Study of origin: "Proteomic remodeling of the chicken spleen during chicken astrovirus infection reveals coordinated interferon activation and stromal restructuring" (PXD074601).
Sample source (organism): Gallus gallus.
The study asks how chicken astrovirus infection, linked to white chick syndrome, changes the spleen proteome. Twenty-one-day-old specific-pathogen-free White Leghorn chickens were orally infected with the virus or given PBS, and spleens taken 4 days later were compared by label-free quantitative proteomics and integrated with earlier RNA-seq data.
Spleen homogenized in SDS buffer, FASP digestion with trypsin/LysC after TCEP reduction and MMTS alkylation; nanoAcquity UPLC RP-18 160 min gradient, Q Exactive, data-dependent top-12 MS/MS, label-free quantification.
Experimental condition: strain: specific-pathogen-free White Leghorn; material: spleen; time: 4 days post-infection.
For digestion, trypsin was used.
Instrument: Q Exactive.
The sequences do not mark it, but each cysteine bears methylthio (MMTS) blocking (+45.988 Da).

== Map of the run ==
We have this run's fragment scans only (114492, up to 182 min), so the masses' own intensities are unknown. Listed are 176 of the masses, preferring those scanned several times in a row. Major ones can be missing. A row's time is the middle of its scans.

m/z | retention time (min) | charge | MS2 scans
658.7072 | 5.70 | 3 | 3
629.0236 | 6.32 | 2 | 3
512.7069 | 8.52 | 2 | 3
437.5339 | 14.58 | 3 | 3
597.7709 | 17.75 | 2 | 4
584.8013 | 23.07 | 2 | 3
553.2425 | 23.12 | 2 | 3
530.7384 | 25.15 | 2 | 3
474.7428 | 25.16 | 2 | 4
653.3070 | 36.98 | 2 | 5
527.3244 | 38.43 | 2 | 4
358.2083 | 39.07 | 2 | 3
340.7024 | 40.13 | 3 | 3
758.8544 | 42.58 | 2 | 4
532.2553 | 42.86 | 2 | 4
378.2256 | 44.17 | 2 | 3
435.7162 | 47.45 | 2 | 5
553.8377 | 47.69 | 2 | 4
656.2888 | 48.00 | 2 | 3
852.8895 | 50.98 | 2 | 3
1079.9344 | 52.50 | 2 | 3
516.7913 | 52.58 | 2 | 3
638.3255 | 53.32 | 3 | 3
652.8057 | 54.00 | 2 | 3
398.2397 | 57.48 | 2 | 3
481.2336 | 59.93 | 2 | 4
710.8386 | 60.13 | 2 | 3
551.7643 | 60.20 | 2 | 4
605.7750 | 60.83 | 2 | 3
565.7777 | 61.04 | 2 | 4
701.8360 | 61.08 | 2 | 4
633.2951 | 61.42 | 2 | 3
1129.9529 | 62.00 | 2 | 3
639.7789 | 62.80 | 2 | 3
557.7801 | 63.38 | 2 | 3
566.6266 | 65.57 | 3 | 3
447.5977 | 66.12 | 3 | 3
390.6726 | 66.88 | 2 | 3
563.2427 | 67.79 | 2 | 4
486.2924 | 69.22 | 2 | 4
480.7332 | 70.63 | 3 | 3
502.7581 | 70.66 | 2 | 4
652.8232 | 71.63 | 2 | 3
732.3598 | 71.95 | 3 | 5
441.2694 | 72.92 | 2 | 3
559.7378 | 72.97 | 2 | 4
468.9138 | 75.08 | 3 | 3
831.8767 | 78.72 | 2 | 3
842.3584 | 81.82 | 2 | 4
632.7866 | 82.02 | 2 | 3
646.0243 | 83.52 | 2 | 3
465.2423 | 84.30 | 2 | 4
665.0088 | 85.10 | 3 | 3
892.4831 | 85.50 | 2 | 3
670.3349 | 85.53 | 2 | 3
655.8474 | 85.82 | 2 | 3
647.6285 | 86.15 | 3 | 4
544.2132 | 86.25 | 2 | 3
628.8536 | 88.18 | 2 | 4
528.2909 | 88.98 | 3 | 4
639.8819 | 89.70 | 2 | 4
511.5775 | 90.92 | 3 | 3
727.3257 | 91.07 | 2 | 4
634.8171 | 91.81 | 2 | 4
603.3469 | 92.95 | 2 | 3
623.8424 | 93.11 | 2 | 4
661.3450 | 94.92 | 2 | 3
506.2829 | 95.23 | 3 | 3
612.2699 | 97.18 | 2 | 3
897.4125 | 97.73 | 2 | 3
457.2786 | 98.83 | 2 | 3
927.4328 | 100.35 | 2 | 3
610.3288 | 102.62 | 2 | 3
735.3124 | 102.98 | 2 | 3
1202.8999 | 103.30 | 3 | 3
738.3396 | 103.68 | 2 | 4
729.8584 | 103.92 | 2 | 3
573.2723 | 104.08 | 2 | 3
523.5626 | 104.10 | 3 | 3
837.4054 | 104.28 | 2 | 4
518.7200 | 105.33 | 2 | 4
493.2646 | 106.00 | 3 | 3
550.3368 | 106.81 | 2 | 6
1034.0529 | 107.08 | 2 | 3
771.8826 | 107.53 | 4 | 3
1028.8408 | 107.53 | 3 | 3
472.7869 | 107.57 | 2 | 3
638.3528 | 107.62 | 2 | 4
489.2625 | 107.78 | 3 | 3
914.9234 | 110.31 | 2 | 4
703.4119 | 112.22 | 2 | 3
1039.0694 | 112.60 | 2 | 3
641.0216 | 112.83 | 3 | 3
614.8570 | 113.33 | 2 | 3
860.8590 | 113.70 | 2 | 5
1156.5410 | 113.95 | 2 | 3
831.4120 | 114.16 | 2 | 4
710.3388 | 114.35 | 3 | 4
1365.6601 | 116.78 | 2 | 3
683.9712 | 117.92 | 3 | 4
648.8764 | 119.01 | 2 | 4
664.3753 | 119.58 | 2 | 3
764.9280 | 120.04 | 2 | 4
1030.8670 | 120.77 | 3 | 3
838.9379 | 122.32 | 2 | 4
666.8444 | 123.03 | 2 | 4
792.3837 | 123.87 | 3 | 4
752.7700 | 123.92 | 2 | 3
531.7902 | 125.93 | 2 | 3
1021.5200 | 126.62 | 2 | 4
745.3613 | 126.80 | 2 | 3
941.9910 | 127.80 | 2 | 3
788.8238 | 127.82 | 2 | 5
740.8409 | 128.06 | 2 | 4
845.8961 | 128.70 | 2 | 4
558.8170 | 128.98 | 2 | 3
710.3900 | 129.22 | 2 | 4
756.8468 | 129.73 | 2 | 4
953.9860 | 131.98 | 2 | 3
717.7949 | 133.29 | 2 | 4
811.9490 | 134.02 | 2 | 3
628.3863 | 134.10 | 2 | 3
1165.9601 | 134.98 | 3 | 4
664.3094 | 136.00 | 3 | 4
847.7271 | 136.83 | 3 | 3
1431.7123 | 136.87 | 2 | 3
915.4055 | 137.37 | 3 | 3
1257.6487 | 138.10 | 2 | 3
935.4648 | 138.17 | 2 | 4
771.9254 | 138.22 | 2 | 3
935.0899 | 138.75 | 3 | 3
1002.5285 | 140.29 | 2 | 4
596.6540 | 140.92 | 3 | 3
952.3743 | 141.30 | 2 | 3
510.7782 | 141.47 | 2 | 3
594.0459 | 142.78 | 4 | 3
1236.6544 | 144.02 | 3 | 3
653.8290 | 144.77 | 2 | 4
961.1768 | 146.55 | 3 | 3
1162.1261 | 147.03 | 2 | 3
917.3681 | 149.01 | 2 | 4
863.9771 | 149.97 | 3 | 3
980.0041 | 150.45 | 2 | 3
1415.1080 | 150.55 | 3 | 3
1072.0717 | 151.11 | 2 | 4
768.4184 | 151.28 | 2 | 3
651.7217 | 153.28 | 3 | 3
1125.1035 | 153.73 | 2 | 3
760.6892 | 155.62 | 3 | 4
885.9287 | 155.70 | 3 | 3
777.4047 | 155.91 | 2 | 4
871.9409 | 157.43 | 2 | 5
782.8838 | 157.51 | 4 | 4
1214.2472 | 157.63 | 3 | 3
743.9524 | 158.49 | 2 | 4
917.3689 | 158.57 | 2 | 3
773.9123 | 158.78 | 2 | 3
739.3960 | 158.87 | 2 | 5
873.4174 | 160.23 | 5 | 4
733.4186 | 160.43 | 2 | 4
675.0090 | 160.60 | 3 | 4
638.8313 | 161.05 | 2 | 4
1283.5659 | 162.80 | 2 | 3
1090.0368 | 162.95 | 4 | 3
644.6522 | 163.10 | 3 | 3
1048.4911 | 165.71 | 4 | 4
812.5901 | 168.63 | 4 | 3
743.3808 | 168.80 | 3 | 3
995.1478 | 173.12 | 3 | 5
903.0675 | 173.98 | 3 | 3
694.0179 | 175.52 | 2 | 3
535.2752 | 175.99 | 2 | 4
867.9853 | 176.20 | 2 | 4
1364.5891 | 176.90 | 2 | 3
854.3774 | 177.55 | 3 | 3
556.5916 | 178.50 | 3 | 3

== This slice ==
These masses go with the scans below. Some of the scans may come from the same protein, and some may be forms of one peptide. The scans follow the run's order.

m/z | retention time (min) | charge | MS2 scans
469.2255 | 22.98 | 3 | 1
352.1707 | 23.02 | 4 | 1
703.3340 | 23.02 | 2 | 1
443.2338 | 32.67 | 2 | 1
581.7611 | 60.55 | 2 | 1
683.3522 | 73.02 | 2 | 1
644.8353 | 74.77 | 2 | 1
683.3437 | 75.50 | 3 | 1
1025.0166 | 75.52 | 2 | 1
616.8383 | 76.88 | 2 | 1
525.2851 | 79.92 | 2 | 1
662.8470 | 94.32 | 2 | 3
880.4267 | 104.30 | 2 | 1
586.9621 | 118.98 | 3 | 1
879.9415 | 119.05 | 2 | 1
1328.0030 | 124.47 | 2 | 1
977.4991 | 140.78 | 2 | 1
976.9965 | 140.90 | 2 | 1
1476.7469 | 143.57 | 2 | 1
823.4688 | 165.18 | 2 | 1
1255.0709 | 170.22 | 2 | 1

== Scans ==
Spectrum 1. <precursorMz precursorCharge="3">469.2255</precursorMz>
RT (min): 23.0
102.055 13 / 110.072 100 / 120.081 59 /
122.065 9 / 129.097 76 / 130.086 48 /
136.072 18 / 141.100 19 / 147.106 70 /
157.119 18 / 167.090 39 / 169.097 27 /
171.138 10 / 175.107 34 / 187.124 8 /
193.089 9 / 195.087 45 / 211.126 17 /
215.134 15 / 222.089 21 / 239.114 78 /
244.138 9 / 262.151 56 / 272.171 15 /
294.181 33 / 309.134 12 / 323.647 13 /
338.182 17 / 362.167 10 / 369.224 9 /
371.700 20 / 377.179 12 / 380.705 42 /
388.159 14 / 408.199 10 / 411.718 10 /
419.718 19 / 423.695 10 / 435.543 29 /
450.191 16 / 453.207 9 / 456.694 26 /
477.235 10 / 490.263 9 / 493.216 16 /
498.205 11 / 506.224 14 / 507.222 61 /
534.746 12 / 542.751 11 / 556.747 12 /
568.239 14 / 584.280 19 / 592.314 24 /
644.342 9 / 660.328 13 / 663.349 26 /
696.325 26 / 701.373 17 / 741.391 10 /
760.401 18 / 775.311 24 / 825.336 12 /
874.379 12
Ranking:
1. THVDDHGHNVFK | 99%
Fragment annotation:
294.181,y2 +FK
701.373,y6
419.718,y7++ +H
477.235,y8++ +D
534.746,y9++ +D
584.280,y10++ +V
435.543,y11+++ +H
239.114,b2 +TH
338.182,b3 +V
453.207,b4 +D
568.239,b5 +D
450.191,b8++ +HGH
556.747,b10++ +NV
130.086,y1-NH3
490.263,y4-NH3
498.205,b9-H2O++
408.199,int GHNV
110.072,imm H
120.081,imm F

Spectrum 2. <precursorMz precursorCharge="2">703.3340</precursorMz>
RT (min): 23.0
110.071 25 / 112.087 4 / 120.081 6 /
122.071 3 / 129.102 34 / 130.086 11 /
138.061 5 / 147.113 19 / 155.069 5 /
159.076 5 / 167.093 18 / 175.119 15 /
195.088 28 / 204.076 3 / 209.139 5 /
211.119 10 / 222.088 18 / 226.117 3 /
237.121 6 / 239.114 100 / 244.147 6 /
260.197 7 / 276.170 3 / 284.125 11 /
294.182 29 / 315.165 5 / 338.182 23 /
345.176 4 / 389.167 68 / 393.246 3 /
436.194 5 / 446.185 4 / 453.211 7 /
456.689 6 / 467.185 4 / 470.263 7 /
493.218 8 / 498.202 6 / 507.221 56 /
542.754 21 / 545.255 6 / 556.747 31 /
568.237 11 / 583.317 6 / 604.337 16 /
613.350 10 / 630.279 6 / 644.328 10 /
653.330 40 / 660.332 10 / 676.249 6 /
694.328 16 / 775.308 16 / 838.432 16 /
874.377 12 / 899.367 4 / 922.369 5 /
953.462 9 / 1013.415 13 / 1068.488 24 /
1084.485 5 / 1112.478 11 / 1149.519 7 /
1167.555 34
The same neutral mass as scan 1, at another charge and at about the same time. Recurring here: that scan's b2, b3, b4, b5, b10++ and y2.
Ranking:
1. THVDDHGHNVFK | 99%
Fragment annotation:
147.113,y1 +K
294.182,y2 +F
393.246,y3 +V
838.432,y7
953.462,y8 +D
1068.488,y9 +D
1167.555,y10 +V
239.114,b2 +TH
338.182,b3 +V
453.211,b4 +D
568.237,b5 +D
1013.415,b9
1112.478,b10 +V
556.747,b10++
630.279,b11++ +F
129.102,y1-H2O
130.086,y1-NH3
276.170,y2-H2O
211.119,a2
694.328,p-H2O++
167.093,int HG-CO
195.088,int HG
110.071,imm H
120.081,imm F

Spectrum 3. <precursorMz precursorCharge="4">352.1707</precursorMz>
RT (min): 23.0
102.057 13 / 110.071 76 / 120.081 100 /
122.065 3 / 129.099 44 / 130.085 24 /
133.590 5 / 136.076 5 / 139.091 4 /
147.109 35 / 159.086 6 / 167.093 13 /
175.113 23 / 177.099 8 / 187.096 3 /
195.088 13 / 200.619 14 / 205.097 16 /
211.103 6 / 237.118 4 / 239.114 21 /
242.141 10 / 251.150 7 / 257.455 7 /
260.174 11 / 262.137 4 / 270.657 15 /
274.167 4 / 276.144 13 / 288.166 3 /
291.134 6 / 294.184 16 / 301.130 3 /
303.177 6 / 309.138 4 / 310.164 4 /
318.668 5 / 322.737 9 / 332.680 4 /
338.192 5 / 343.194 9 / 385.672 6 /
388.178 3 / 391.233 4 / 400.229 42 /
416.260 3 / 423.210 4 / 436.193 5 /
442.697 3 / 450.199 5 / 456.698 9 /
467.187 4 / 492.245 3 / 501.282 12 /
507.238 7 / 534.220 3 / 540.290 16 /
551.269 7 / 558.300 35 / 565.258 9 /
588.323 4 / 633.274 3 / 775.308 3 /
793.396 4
Same neutral mass as scan 1, at another charge and at about the same time. Shared peaks include that scan's b2, b8++ and y2.
Ranking:
1. THVDDHGHNVFK | 90%
Fragment annotation:
294.184,y2 +FK
239.114,b2 +TH
450.199,b8++
130.085,y1-NH3
467.187,int HVDD
110.071,imm H
120.081,imm F

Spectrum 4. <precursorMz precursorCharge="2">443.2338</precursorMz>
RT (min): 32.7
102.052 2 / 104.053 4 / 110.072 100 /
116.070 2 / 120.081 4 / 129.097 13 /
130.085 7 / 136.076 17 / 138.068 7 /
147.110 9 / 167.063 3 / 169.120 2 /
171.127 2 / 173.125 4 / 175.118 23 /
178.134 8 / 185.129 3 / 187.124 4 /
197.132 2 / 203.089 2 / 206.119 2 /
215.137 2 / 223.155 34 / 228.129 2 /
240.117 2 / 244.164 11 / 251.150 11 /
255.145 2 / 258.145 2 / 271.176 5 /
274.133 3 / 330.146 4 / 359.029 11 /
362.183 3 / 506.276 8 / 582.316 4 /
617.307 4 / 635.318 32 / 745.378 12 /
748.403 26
Ranking:
1. HIESMIR | 98%
Fragment annotation:
175.118,y1 +R
506.276,y4 +SMI
635.318,y5 +E
748.403,y6 +I
251.150,b2 +HI
271.176,y2-NH3
617.307,y5-H2O
362.183,b3-H2O
223.155,a2
104.053,imm M
110.072,imm H

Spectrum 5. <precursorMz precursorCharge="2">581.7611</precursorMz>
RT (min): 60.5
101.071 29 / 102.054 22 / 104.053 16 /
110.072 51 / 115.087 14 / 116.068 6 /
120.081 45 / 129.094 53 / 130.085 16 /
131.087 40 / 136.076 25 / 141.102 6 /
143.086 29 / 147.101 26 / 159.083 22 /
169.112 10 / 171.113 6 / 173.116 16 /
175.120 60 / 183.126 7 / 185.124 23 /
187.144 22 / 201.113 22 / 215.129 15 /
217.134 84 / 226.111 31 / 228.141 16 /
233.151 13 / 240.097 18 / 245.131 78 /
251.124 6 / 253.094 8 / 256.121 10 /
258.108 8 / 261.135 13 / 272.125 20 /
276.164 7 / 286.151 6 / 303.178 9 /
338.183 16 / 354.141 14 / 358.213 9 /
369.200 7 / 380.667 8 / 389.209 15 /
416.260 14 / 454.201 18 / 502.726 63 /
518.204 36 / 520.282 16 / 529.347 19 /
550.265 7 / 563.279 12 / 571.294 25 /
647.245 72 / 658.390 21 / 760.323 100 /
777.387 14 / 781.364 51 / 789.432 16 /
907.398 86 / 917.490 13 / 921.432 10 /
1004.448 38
Ranking:
1. SAPFIECHGR | 99%
Fragment annotation:
175.120,y1 +R
369.200,y3 +HG
518.204,y4 +C
647.245,y5 +E
760.323,y6 +I
380.667,y6++
907.398,y7 +F
454.201,y7++
1004.448,y8 +P
502.726,y8++
358.213,int PFI
102.054,imm E
110.072,imm H
120.081,imm F
Likely interfering peptide: QNQMELLQR (2+), giving y2 303.178, y3 416.260, y4 529.347, y5 658.390, y6 789.432, y7 917.490

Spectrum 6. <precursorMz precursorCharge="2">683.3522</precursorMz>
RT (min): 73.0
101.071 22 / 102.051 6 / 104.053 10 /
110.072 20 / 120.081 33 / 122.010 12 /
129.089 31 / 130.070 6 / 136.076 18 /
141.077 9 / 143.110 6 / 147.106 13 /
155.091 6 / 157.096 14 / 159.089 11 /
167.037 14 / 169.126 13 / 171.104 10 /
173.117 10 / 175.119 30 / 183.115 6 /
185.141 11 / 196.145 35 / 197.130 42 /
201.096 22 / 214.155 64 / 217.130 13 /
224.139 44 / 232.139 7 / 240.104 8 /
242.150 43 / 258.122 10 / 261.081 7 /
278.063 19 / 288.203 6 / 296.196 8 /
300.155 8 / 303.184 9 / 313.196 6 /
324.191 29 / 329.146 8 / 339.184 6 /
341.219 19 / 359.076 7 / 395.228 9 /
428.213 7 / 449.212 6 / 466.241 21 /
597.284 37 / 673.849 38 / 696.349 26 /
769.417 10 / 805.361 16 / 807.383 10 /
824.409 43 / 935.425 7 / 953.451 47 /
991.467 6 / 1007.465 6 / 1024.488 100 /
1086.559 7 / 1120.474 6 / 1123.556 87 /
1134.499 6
Ranking:
1. QLVAEQVMYQR as its M+1 isotope | 99%
Fragment annotation:
175.119,y1 +R
466.241,y3 +YQ
597.284,y4 +M
696.349,y5 +V
824.409,y6 +Q
953.451,y7 +E
1024.488,y8 +A
1123.556,y9 +V
242.150,b2 +QL
341.219,b3 +V
449.212,y3-NH3
807.383,y6-NH3
1007.465,y8-NH3
224.139,b2-H2O
324.191,b3-NH3
395.228,b4-NH3
101.071,a1
214.155,a2
673.849,p-H2O++
300.155,int VAE
329.146,int AEQ
428.213,int VAEQ
104.053,imm M
136.076,imm Y

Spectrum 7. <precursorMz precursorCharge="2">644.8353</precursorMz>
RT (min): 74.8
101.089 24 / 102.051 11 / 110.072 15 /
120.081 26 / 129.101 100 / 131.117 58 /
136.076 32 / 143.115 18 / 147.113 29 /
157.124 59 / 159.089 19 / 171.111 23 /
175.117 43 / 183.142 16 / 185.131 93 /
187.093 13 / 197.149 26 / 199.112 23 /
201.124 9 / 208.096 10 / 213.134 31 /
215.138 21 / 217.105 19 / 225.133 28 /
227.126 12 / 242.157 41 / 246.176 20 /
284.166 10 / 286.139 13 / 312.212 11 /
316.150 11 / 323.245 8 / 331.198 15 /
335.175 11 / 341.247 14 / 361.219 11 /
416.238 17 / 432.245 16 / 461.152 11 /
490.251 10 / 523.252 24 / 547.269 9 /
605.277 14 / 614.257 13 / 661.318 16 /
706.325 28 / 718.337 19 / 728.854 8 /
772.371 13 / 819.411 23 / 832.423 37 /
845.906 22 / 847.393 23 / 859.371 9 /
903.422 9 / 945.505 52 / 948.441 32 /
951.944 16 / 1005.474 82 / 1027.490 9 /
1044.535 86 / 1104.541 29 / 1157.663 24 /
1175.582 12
Ranking:
1. LAVGELTDEDVK | 99%
Fragment annotation:
147.113,y1 +K
490.251,y4 +EDV
605.277,y5 +D
706.325,y6 +T
819.411,y7 +L
1005.474,y9 +GE
1104.541,y10 +V
1175.582,y11 +A
185.131,b2 +LA
129.101,y1-H2O
286.139,int VGE
461.152,int TDED
Likely interfering peptide: LQPTWNDLGDK (2+), giving y4 432.245, y5 547.269, y6 661.318, y7 847.393, y8 948.441

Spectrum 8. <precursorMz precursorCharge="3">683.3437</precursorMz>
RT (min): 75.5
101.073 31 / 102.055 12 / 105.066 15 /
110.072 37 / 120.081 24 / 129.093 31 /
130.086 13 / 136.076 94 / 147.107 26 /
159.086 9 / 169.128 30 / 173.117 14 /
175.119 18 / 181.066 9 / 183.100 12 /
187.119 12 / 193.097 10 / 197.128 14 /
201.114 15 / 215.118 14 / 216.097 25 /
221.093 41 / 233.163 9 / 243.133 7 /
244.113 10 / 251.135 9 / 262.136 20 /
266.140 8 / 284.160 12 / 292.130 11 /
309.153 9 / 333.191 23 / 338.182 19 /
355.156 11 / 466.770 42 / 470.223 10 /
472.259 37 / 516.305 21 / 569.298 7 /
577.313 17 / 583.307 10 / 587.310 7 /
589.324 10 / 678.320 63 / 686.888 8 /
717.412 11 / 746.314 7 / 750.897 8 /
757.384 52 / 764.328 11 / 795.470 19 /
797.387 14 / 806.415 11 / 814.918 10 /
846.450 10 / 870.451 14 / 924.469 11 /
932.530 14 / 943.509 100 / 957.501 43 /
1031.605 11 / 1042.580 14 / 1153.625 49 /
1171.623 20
Ranking:
1. YGAQQDTIEVPEKDLVDK | 99%
Fragment annotation:
262.136,y2 +DK
589.324,y5 +DLV
717.412,y6 +K
846.450,y7 +E
943.509,y8 +P
472.259,y8++
1042.580,y9 +V
1171.623,y10 +E
750.897,y13++ +DTI
814.918,y14++ +Q
221.093,b2 +YG
292.130,b3 +A
764.328,b7
130.086,y1-NH3
1153.625,y10-H2O
577.313,y10-H2O++
806.415,y14-NH3++
870.451,y15-NH3++
746.314,b7-H2O
193.097,a2
470.223,int PEKD
583.307,int PEKDL
102.055,imm E
136.076,imm Y

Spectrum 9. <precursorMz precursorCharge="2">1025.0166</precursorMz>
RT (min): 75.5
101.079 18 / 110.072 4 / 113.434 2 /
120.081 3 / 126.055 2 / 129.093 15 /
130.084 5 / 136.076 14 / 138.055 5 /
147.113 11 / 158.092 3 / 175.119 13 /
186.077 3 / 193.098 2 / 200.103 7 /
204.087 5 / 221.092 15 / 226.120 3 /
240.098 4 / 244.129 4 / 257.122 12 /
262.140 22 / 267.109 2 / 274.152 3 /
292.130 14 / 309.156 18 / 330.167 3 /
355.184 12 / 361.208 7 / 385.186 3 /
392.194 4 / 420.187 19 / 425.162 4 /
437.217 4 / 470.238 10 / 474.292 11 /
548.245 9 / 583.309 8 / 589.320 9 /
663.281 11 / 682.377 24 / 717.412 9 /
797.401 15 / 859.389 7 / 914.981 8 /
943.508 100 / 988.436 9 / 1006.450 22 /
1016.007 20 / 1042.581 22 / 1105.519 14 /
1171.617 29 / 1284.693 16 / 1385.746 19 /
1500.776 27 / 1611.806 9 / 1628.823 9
Ranking:
1. YGAQQDTIEVPEKDLVDK as its M+1 isotope | 99%
Fragment annotation:
147.113,y1 +K
262.140,y2 +D
361.208,y3 +V
474.292,y4 +L
589.320,y5 +D
717.412,y6 +K
943.508,y8 +PE
1042.581,y9 +V
1171.617,y10 +E
1284.693,y11 +I
1385.746,y12 +T
1500.776,y13 +D
1628.823,y14 +Q
221.092,b2 +YG
292.130,b3 +A
420.187,b4 +Q
548.245,b5 +Q
663.281,b6 +D
1006.450,b9 +TIE
1105.519,b10 +V
130.084,y1-NH3
244.129,y2-H2O
1611.806,y14-NH3
859.389,b8-H2O
988.436,b9-H2O
193.098,a2
392.194,a4
1016.007,p-NH3++
200.103,int AQ
257.122,int QQ
330.167,int DTI
385.186,int GAQQ
583.309,int PEKDL
682.377,int PEKDLV
136.076,imm Y

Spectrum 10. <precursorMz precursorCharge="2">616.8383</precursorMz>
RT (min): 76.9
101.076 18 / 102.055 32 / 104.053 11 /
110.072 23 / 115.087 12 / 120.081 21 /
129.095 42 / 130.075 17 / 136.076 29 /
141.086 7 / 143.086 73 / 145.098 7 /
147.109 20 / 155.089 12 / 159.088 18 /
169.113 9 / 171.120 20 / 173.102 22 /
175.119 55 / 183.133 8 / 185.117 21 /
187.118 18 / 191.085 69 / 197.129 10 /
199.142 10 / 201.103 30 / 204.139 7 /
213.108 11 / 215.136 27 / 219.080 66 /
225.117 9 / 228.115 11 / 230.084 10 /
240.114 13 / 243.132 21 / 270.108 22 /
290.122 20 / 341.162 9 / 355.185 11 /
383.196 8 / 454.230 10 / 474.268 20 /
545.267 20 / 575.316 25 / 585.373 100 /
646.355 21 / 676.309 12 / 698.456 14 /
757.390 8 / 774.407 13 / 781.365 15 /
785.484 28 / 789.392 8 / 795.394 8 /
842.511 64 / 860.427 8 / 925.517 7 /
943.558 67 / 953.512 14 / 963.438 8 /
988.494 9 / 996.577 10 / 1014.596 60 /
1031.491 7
Ranking:
1. SMATGSIPITVR | 99%
Fragment annotation:
175.119,y1 +R
585.373,y5
698.456,y6 +I
785.484,y7 +S
842.511,y8 +G
943.558,y9 +T
1014.596,y10 +A
219.080,b2 +SM
996.577,y10-H2O
191.085,a2
104.053,imm M

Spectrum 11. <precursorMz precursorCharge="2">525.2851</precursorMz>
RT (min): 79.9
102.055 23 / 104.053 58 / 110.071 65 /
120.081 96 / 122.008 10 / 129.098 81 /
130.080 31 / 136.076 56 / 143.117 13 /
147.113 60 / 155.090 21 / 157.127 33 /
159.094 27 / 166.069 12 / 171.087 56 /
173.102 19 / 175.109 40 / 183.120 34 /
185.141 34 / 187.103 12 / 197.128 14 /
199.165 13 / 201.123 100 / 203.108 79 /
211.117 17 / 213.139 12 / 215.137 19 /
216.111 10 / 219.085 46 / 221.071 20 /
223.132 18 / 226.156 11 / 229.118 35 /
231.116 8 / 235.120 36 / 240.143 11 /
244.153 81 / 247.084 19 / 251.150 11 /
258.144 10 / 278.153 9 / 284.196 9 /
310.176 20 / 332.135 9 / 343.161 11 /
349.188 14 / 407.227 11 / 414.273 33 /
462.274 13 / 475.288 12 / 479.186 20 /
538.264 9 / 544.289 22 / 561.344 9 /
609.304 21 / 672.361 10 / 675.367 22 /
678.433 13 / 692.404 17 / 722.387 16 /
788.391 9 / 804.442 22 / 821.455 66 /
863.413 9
Ranking:
1. EVVLAMYPK | 90%
Fragment annotation:
147.113,y1 +K
407.227,y3 +YP
538.264,y4 +M
609.304,y5 +A
722.387,y6 +L
821.455,y7 +V
229.118,b2 +EV
226.156,y2-H2O
310.176,b3-H2O
788.391,b7-H2O
102.055,a1
201.123,a2
284.196,int VLA
104.053,imm M
136.076,imm Y

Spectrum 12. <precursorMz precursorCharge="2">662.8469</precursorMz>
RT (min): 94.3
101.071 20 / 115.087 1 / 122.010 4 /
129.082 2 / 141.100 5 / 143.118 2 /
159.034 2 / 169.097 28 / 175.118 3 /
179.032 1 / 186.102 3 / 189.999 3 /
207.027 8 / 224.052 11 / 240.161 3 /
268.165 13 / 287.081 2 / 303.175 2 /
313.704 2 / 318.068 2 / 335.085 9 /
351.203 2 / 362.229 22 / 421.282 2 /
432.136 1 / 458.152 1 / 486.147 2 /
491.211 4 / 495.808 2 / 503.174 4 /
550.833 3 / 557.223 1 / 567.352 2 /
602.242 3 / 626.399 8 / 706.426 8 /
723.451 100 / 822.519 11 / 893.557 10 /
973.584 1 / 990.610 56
Ranking:
1. CGQPAVPPLLGAR | 99%
Fragment annotation:
175.118,y1 +R
303.175,y3 +GA
626.399,y6 +PLL
313.704,y6++
723.451,y7 +P
362.229,y7++
822.519,y8 +V
893.557,y9 +A
990.610,y10 +P
495.808,y10++
207.027,b2 +CG
335.085,b3 +Q
432.136,b4 +P
503.174,b5 +A
602.242,b6 +V
706.426,y7-NH3
973.584,y10-NH3
486.147,b5-NH3
122.010,a1
179.032,a2
169.097,int PA
268.165,int PAV
421.282,int PPLL
101.071,imm Q

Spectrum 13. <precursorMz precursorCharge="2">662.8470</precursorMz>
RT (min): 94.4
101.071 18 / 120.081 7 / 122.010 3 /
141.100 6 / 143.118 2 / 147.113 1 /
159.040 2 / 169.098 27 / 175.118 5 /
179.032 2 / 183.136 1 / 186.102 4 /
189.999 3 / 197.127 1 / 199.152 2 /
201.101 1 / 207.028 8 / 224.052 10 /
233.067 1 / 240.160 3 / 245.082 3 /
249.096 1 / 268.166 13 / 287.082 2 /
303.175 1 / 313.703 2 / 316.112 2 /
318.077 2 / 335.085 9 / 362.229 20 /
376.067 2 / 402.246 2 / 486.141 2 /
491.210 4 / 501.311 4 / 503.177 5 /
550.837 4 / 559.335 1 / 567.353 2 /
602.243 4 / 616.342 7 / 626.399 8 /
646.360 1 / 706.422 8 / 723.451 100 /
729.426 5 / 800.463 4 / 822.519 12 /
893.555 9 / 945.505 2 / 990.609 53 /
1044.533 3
The same precursor as scan 12 and at about the same time. The peaks in common include that scan's y3, y6, y6++, y7, y7++, y8, y9 and y10.
Ranking:
1. CGQPAVPPLLGAR | 99%
Fragment annotation:
175.118,y1 +R
303.175,y3 +GA
626.399,y6 +PLL
313.703,y6++
723.451,y7 +P
362.229,y7++
822.519,y8 +V
893.555,y9 +A
990.609,y10 +P
207.028,b2 +CG
335.085,b3 +Q
503.177,b5 +PA
602.243,b6 +V
706.422,y7-NH3
122.010,a1
179.032,a2
141.100,int PA-CO
169.098,int PA
197.127,int VP
268.166,int PAV
101.071,imm Q

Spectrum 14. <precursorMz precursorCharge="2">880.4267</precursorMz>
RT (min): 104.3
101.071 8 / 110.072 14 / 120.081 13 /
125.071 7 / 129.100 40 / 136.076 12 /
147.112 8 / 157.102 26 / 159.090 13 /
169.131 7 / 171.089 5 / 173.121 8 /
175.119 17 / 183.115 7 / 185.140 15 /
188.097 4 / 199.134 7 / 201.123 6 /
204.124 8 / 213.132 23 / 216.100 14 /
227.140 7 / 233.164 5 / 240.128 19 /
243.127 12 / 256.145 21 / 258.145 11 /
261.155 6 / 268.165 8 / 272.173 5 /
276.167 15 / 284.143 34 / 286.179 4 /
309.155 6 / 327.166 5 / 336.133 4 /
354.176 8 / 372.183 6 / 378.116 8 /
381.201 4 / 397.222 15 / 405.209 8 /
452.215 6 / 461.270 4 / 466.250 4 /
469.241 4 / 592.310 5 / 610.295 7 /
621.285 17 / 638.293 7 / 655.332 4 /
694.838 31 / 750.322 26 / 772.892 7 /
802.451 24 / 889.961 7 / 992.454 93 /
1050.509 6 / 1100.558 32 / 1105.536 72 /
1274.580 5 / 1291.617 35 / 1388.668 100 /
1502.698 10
Ranking:
1. GVTNPWLLEESEETR | 99%
Fragment annotation:
175.119,y1 +R
276.167,y2 +T
405.209,y3 +E
621.285,y5 +SE
750.322,y6 +E
992.454,y8 +LE
1105.536,y9 +L
1291.617,y10 +W
1388.668,y11 +P
694.838,y11++
1502.698,y12 +N
258.145,b3 +GVT
372.183,b4 +N
469.241,b5 +P
1274.580,y10-NH3
354.176,b4-H2O
452.215,b5-NH3
638.293,b6-NH3
129.100,a2
201.123,int VT
216.100,int TN
397.222,int PWL
159.090,imm W

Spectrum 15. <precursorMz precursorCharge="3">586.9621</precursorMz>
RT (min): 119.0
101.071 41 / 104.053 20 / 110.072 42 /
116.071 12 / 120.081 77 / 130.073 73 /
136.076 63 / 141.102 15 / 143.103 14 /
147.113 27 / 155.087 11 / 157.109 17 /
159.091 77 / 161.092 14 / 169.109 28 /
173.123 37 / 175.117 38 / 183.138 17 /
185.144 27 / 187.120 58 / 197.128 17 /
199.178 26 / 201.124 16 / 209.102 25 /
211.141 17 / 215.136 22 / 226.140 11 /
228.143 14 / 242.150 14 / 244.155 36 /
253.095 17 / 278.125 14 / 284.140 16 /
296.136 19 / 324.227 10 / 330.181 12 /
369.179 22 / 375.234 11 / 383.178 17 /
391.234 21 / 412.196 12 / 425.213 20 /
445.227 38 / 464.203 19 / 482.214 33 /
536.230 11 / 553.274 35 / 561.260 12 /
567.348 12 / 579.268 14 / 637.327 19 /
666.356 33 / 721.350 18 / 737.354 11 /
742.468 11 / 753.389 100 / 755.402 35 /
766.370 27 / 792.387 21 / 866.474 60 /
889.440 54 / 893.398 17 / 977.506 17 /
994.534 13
Ranking:
1. AHSWPWQISLQYSR | 99%
Fragment annotation:
175.117,y1 +R
425.213,y3 +YS
553.274,y4 +Q
666.356,y5 +L
753.389,y6 +S
866.474,y7 +I
994.534,y8 +Q
209.102,b2 +AH
296.136,b3 +S
482.214,b4 +W
579.268,b5 +P
383.178,b6++ +W
893.398,b7 +Q
157.109,y1-H2O
977.506,y8-NH3
278.125,b3-H2O
464.203,b4-H2O
561.260,b5-H2O
412.196,int PWQ
101.071,imm Q
110.072,imm H
136.076,imm Y
159.091,imm W
Likely interfering peptide: KDPLLMGIPASENPFK (3+), giving y1 147.113, y3 391.234, b5 567.348, y6 721.350, y7 792.387, y8 889.440

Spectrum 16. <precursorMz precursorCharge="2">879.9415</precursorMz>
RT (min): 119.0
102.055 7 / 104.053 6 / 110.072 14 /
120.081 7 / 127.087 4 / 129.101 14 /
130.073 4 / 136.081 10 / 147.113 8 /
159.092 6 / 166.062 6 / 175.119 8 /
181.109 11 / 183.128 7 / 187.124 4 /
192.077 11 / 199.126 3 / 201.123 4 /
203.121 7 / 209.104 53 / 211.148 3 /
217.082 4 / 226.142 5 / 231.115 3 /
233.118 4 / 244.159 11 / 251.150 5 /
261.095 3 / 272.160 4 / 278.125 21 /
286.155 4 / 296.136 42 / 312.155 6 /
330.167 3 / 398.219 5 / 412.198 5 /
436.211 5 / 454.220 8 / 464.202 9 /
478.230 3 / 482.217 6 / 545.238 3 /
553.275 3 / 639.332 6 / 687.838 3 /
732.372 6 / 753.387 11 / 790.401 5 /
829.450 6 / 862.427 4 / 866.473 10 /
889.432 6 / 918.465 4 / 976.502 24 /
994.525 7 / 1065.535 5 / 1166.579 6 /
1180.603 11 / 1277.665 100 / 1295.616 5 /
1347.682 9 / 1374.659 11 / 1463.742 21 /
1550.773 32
The same neutral mass as scan 15, in a different charge state and at about the same time. The peaks in common include that scan's b2, b3, b4, y1, y4, y6, y7 and y8.
Ranking:
1. AHSWPWQISLQYSR | 99%
Fragment annotation:
175.119,y1 +R
553.275,y4 +QYS
753.387,y6 +SL
866.473,y7 +I
994.525,y8 +Q
1180.603,y9 +W
1277.665,y10 +P
639.332,y10++
1463.742,y11 +W
732.372,y11++
1550.773,y12 +S
209.104,b2 +AH
296.136,b3 +S
482.217,b4 +W
278.125,b3-H2O
464.202,b4-H2O
181.109,a2
454.220,a4
412.198,int PWQ
110.072,imm H
159.092,imm W
Likely interfering peptide: LSEMETFQAQLMAEK (2+), giving y1 147.113, b2 201.123, b3 330.167, y4 478.230, y8 918.465, y9 1065.535, y10 1166.579

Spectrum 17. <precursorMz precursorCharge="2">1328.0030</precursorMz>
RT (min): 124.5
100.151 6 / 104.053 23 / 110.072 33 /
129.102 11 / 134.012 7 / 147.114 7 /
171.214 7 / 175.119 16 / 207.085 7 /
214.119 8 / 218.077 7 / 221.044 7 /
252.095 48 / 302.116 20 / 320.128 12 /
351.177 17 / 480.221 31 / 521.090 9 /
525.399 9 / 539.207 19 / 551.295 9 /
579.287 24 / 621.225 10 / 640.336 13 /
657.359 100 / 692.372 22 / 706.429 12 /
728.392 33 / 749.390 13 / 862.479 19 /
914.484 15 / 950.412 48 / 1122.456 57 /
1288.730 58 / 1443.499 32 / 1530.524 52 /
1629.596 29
Ranking:
1. TSMVCAGGDGVVSGCN[Deamidated]GDSGGPLSCQR as its M+2 isotope | 85%
2. none of these | 15%
Fragment annotation:
175.119,y1 +R
539.207,y4 +SCQ
950.412,y9
1122.456,y11 +GD
1443.499,y14 +GCN[Deamidated]
1530.524,y15 +S
1629.596,y16 +V
320.128,b3 +TSM
302.116,b3-H2O
621.225,b6-H2O
104.053,imm M

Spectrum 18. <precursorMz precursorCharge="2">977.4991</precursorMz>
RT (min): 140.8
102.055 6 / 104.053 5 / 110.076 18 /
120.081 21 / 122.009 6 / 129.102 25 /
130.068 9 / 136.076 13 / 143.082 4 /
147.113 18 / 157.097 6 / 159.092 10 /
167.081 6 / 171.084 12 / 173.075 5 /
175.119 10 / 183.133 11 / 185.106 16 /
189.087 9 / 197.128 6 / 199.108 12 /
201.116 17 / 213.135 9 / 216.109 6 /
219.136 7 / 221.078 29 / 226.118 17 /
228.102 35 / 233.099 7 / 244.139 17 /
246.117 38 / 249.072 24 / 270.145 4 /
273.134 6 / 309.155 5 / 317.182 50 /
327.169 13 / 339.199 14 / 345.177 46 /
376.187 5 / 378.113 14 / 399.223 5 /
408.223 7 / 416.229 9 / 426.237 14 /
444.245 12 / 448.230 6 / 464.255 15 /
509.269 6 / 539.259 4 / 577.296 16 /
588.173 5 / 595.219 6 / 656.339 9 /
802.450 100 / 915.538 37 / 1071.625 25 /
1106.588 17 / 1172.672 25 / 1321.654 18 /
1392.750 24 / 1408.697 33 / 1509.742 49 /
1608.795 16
Ranking:
1. TSGVVTSCTGVLPQLSMVK as its M+1 isotope | 99%
Fragment annotation:
147.113,y1 +K
464.255,y4 +SMV
802.450,y7 +PQL
915.538,y8 +L
1071.625,y10 +GV
1172.672,y11 +T
1408.697,y13 +SC
1509.742,y14 +T
189.087,b2 +TS
345.177,b4 +GV
444.245,b5 +V
129.102,y1-H2O
327.169,b4-H2O
426.237,b5-H2O
317.182,a4
157.097,int GV
226.118,int PQ
104.053,imm M

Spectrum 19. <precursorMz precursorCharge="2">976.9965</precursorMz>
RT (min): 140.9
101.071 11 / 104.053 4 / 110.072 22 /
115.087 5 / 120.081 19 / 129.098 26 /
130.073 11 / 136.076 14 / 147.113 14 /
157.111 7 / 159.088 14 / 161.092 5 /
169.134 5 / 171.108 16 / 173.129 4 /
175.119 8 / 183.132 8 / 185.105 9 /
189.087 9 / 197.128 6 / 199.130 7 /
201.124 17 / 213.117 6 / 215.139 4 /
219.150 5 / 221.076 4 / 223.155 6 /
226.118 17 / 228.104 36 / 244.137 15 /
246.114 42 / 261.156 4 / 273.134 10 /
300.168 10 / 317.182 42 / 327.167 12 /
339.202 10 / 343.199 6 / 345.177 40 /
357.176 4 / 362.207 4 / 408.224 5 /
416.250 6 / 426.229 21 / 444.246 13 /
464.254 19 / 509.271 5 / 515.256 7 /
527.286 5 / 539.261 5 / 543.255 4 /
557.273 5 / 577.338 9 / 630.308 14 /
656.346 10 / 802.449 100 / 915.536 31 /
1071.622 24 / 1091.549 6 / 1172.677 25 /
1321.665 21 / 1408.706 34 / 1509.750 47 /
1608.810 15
Ranking:
1. TSGVVTSCTGVLPQLSMVK | 99%
Fragment annotation:
147.113,y1 +K
464.254,y4 +SMV
577.338,y5 +L
802.449,y7 +PQ
915.536,y8 +L
1071.622,y10 +GV
1172.677,y11 +T
1321.665,y12 +C
1408.706,y13 +S
1509.750,y14 +T
1608.810,y15 +V
189.087,b2 +TS
345.177,b4 +GV
444.246,b5 +V
327.167,b4-H2O
527.286,b6-H2O
161.092,a2
317.182,a4
416.250,a5
173.129,int VT-CO
201.124,int VT
226.118,int PQ
339.202,int LPQ
343.199,int SGVV
557.273,int PQLSM
656.346,int PQLSMV
101.071,imm Q
104.053,imm M

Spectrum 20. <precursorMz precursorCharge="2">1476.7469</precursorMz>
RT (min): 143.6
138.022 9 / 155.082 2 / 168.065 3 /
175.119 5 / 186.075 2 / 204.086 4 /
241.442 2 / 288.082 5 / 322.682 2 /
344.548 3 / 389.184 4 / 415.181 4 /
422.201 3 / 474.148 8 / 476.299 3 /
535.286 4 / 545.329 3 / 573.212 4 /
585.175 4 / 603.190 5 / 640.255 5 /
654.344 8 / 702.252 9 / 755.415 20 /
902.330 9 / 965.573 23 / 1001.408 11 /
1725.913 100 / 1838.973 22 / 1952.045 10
Ranking:
1. EAVN[Deamidated]GDADEVILPNTYGVEPLPQEILR | 85%
2. none of these | 15%
Fragment annotation:
175.119,y1 +R
965.573,y8
1725.913,y15
1838.973,y16 +L
415.181,b4
902.330,b9
1001.408,b10 +V
640.255,b7-H2O
288.082,int N[Deamidated]GD

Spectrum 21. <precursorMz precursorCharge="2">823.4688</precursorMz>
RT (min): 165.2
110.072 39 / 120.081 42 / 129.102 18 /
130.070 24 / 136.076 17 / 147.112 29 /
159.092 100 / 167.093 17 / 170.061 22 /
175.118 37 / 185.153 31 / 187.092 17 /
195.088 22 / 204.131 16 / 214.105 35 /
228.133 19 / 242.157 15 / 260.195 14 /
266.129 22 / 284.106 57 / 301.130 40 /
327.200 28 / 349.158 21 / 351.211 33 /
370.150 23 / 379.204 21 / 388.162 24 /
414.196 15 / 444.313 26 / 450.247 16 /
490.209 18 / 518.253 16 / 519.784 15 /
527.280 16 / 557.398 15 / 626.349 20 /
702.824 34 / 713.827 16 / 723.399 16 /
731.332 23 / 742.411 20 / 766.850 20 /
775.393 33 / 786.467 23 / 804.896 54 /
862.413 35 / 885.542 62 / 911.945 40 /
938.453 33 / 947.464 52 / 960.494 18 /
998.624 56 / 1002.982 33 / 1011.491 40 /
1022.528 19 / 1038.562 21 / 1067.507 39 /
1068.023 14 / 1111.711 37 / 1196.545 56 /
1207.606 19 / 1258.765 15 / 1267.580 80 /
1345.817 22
Ranking:
1. WNSFLIVNDIALIK | 99%
Fragment annotation:
147.112,y1 +K
260.195,y2 +I
444.313,y4 +AL
557.398,y5 +I
786.467,y7 +ND
885.542,y8 +V
998.624,y9 +I
1111.711,y10 +L
1258.765,y11 +F
1345.817,y12 +S
301.130,b2 +WN
388.162,b3 +S
129.102,y1-H2O
284.106,b2-NH3
370.150,b3-H2O
327.200,int IVN
414.196,int NDIA
120.081,imm F
159.092,imm W
Likely interfering peptide: IAGHAEEYGAETLER (2+), giving y1 175.118, b5 450.247, y7 775.393, y8 938.453, y10 1196.545, y11 1267.580

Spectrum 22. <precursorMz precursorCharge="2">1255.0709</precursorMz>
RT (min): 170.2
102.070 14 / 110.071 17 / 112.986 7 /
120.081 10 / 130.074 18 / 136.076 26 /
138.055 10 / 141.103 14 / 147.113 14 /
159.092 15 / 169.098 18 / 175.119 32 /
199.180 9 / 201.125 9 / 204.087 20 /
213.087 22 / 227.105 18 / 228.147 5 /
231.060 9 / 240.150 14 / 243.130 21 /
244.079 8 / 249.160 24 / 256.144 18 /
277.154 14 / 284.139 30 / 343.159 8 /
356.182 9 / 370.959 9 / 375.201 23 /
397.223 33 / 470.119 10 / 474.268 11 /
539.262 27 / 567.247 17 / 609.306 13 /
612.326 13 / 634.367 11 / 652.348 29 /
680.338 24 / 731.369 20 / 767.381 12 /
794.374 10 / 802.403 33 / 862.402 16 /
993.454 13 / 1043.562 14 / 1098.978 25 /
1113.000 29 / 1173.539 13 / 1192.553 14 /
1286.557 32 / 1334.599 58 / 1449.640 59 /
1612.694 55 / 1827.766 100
Ranking:
1. APDPWLSQYDAACQLAQEVAER as its M+2 isotope | 95%
Fragment annotation:
175.119,y1 +R
375.201,y3 +AE
474.268,y4 +V
731.369,y6 +QE
802.403,y7 +A
1043.562,y9 +QL
1192.553,y10 +C
1334.599,y12 +AA
1449.640,y13 +D
1612.694,y14 +Y
1827.766,y16 +SQ
169.098,b2 +AP
567.247,b5 +DPW
680.338,b6 +L
767.381,b7 +S
1173.539,b10 +QYD
141.103,a2
539.262,a5
652.348,a6
201.125,int LS
213.087,int PD
256.144,int PW-CO
284.139,int PW
397.223,int PWL
609.306,int PDPWL
136.076,imm Y
159.092,imm W

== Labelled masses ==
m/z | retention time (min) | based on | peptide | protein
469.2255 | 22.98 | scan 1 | THVDDHGHNVFK | MCM2
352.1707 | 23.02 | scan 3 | THVDDHGHNVFK | MCM2
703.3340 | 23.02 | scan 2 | THVDDHGHNVFK | MCM2
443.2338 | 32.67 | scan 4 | HIESMIR | MCM2
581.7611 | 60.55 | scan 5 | SAPFIECHGR | COL4A5
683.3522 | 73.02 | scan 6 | QLVAEQVMYQR as its M+1 isotope | MCM2
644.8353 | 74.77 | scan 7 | LAVGELTDEDVK | MCM2
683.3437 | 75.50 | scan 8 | YGAQQDTIEVPEKDLVDK | MCM2
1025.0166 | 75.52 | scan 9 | YGAQQDTIEVPEKDLVDK as its M+1 isotope | MCM2
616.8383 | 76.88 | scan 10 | SMATGSIPITVR | MCM2
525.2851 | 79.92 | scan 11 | EVVLAMYPK | MCM2
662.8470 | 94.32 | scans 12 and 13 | CGQPAVPPLLGAR | CTRC
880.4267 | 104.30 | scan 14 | GVTNPWLLEESEETR | STX8
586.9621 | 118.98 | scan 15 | AHSWPWQISLQYSR | CTRC
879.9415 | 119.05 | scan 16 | AHSWPWQISLQYSR | CTRC
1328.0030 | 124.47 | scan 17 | TSMVCAGGDGVVSGCN[Deamidated]GDSGGPLSCQR as its M+2 isotope | CTRC
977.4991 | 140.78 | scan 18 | TSGVVTSCTGVLPQLSMVK as its M+1 isotope | MCM2
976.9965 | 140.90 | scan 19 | TSGVVTSCTGVLPQLSMVK | MCM2
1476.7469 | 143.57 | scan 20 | EAVN[Deamidated]GDADEVILPNTYGVEPLPQEILR | MCM2
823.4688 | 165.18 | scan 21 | WNSFLIVNDIALIK | CTRC
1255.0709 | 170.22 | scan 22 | APDPWLSQYDAACQLAQEVAER as its M+2 isotope | STX8

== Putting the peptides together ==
- Scans 1, 2, 3, 4, 6, 7, 8, 9, 10, 11, 18, 19 and 20: 9 peptides of DNA replication licensing factor MCM2 (MCM2, A0A8V1AFJ9). These scans cover residues 192-203, 252-260, 295-313, 438-449, 679-705, 738-756, 822-832 and 835-852 of its 888 residues.
- Scans 12, 13, 15, 16, 17 and 21: 4 peptides of Chymotrypsin C (CTRC, A0A1D5NU45). These scans cover residues 17-29, 38-51, 112-125 and 197-223 of its 267 residues.
- Scans 14 and 22: 2 peptides of Syntaxin-8 (STX8, A0A8V1AKX6). These scans cover residues 2-23 and 135-149 of its 252 residues.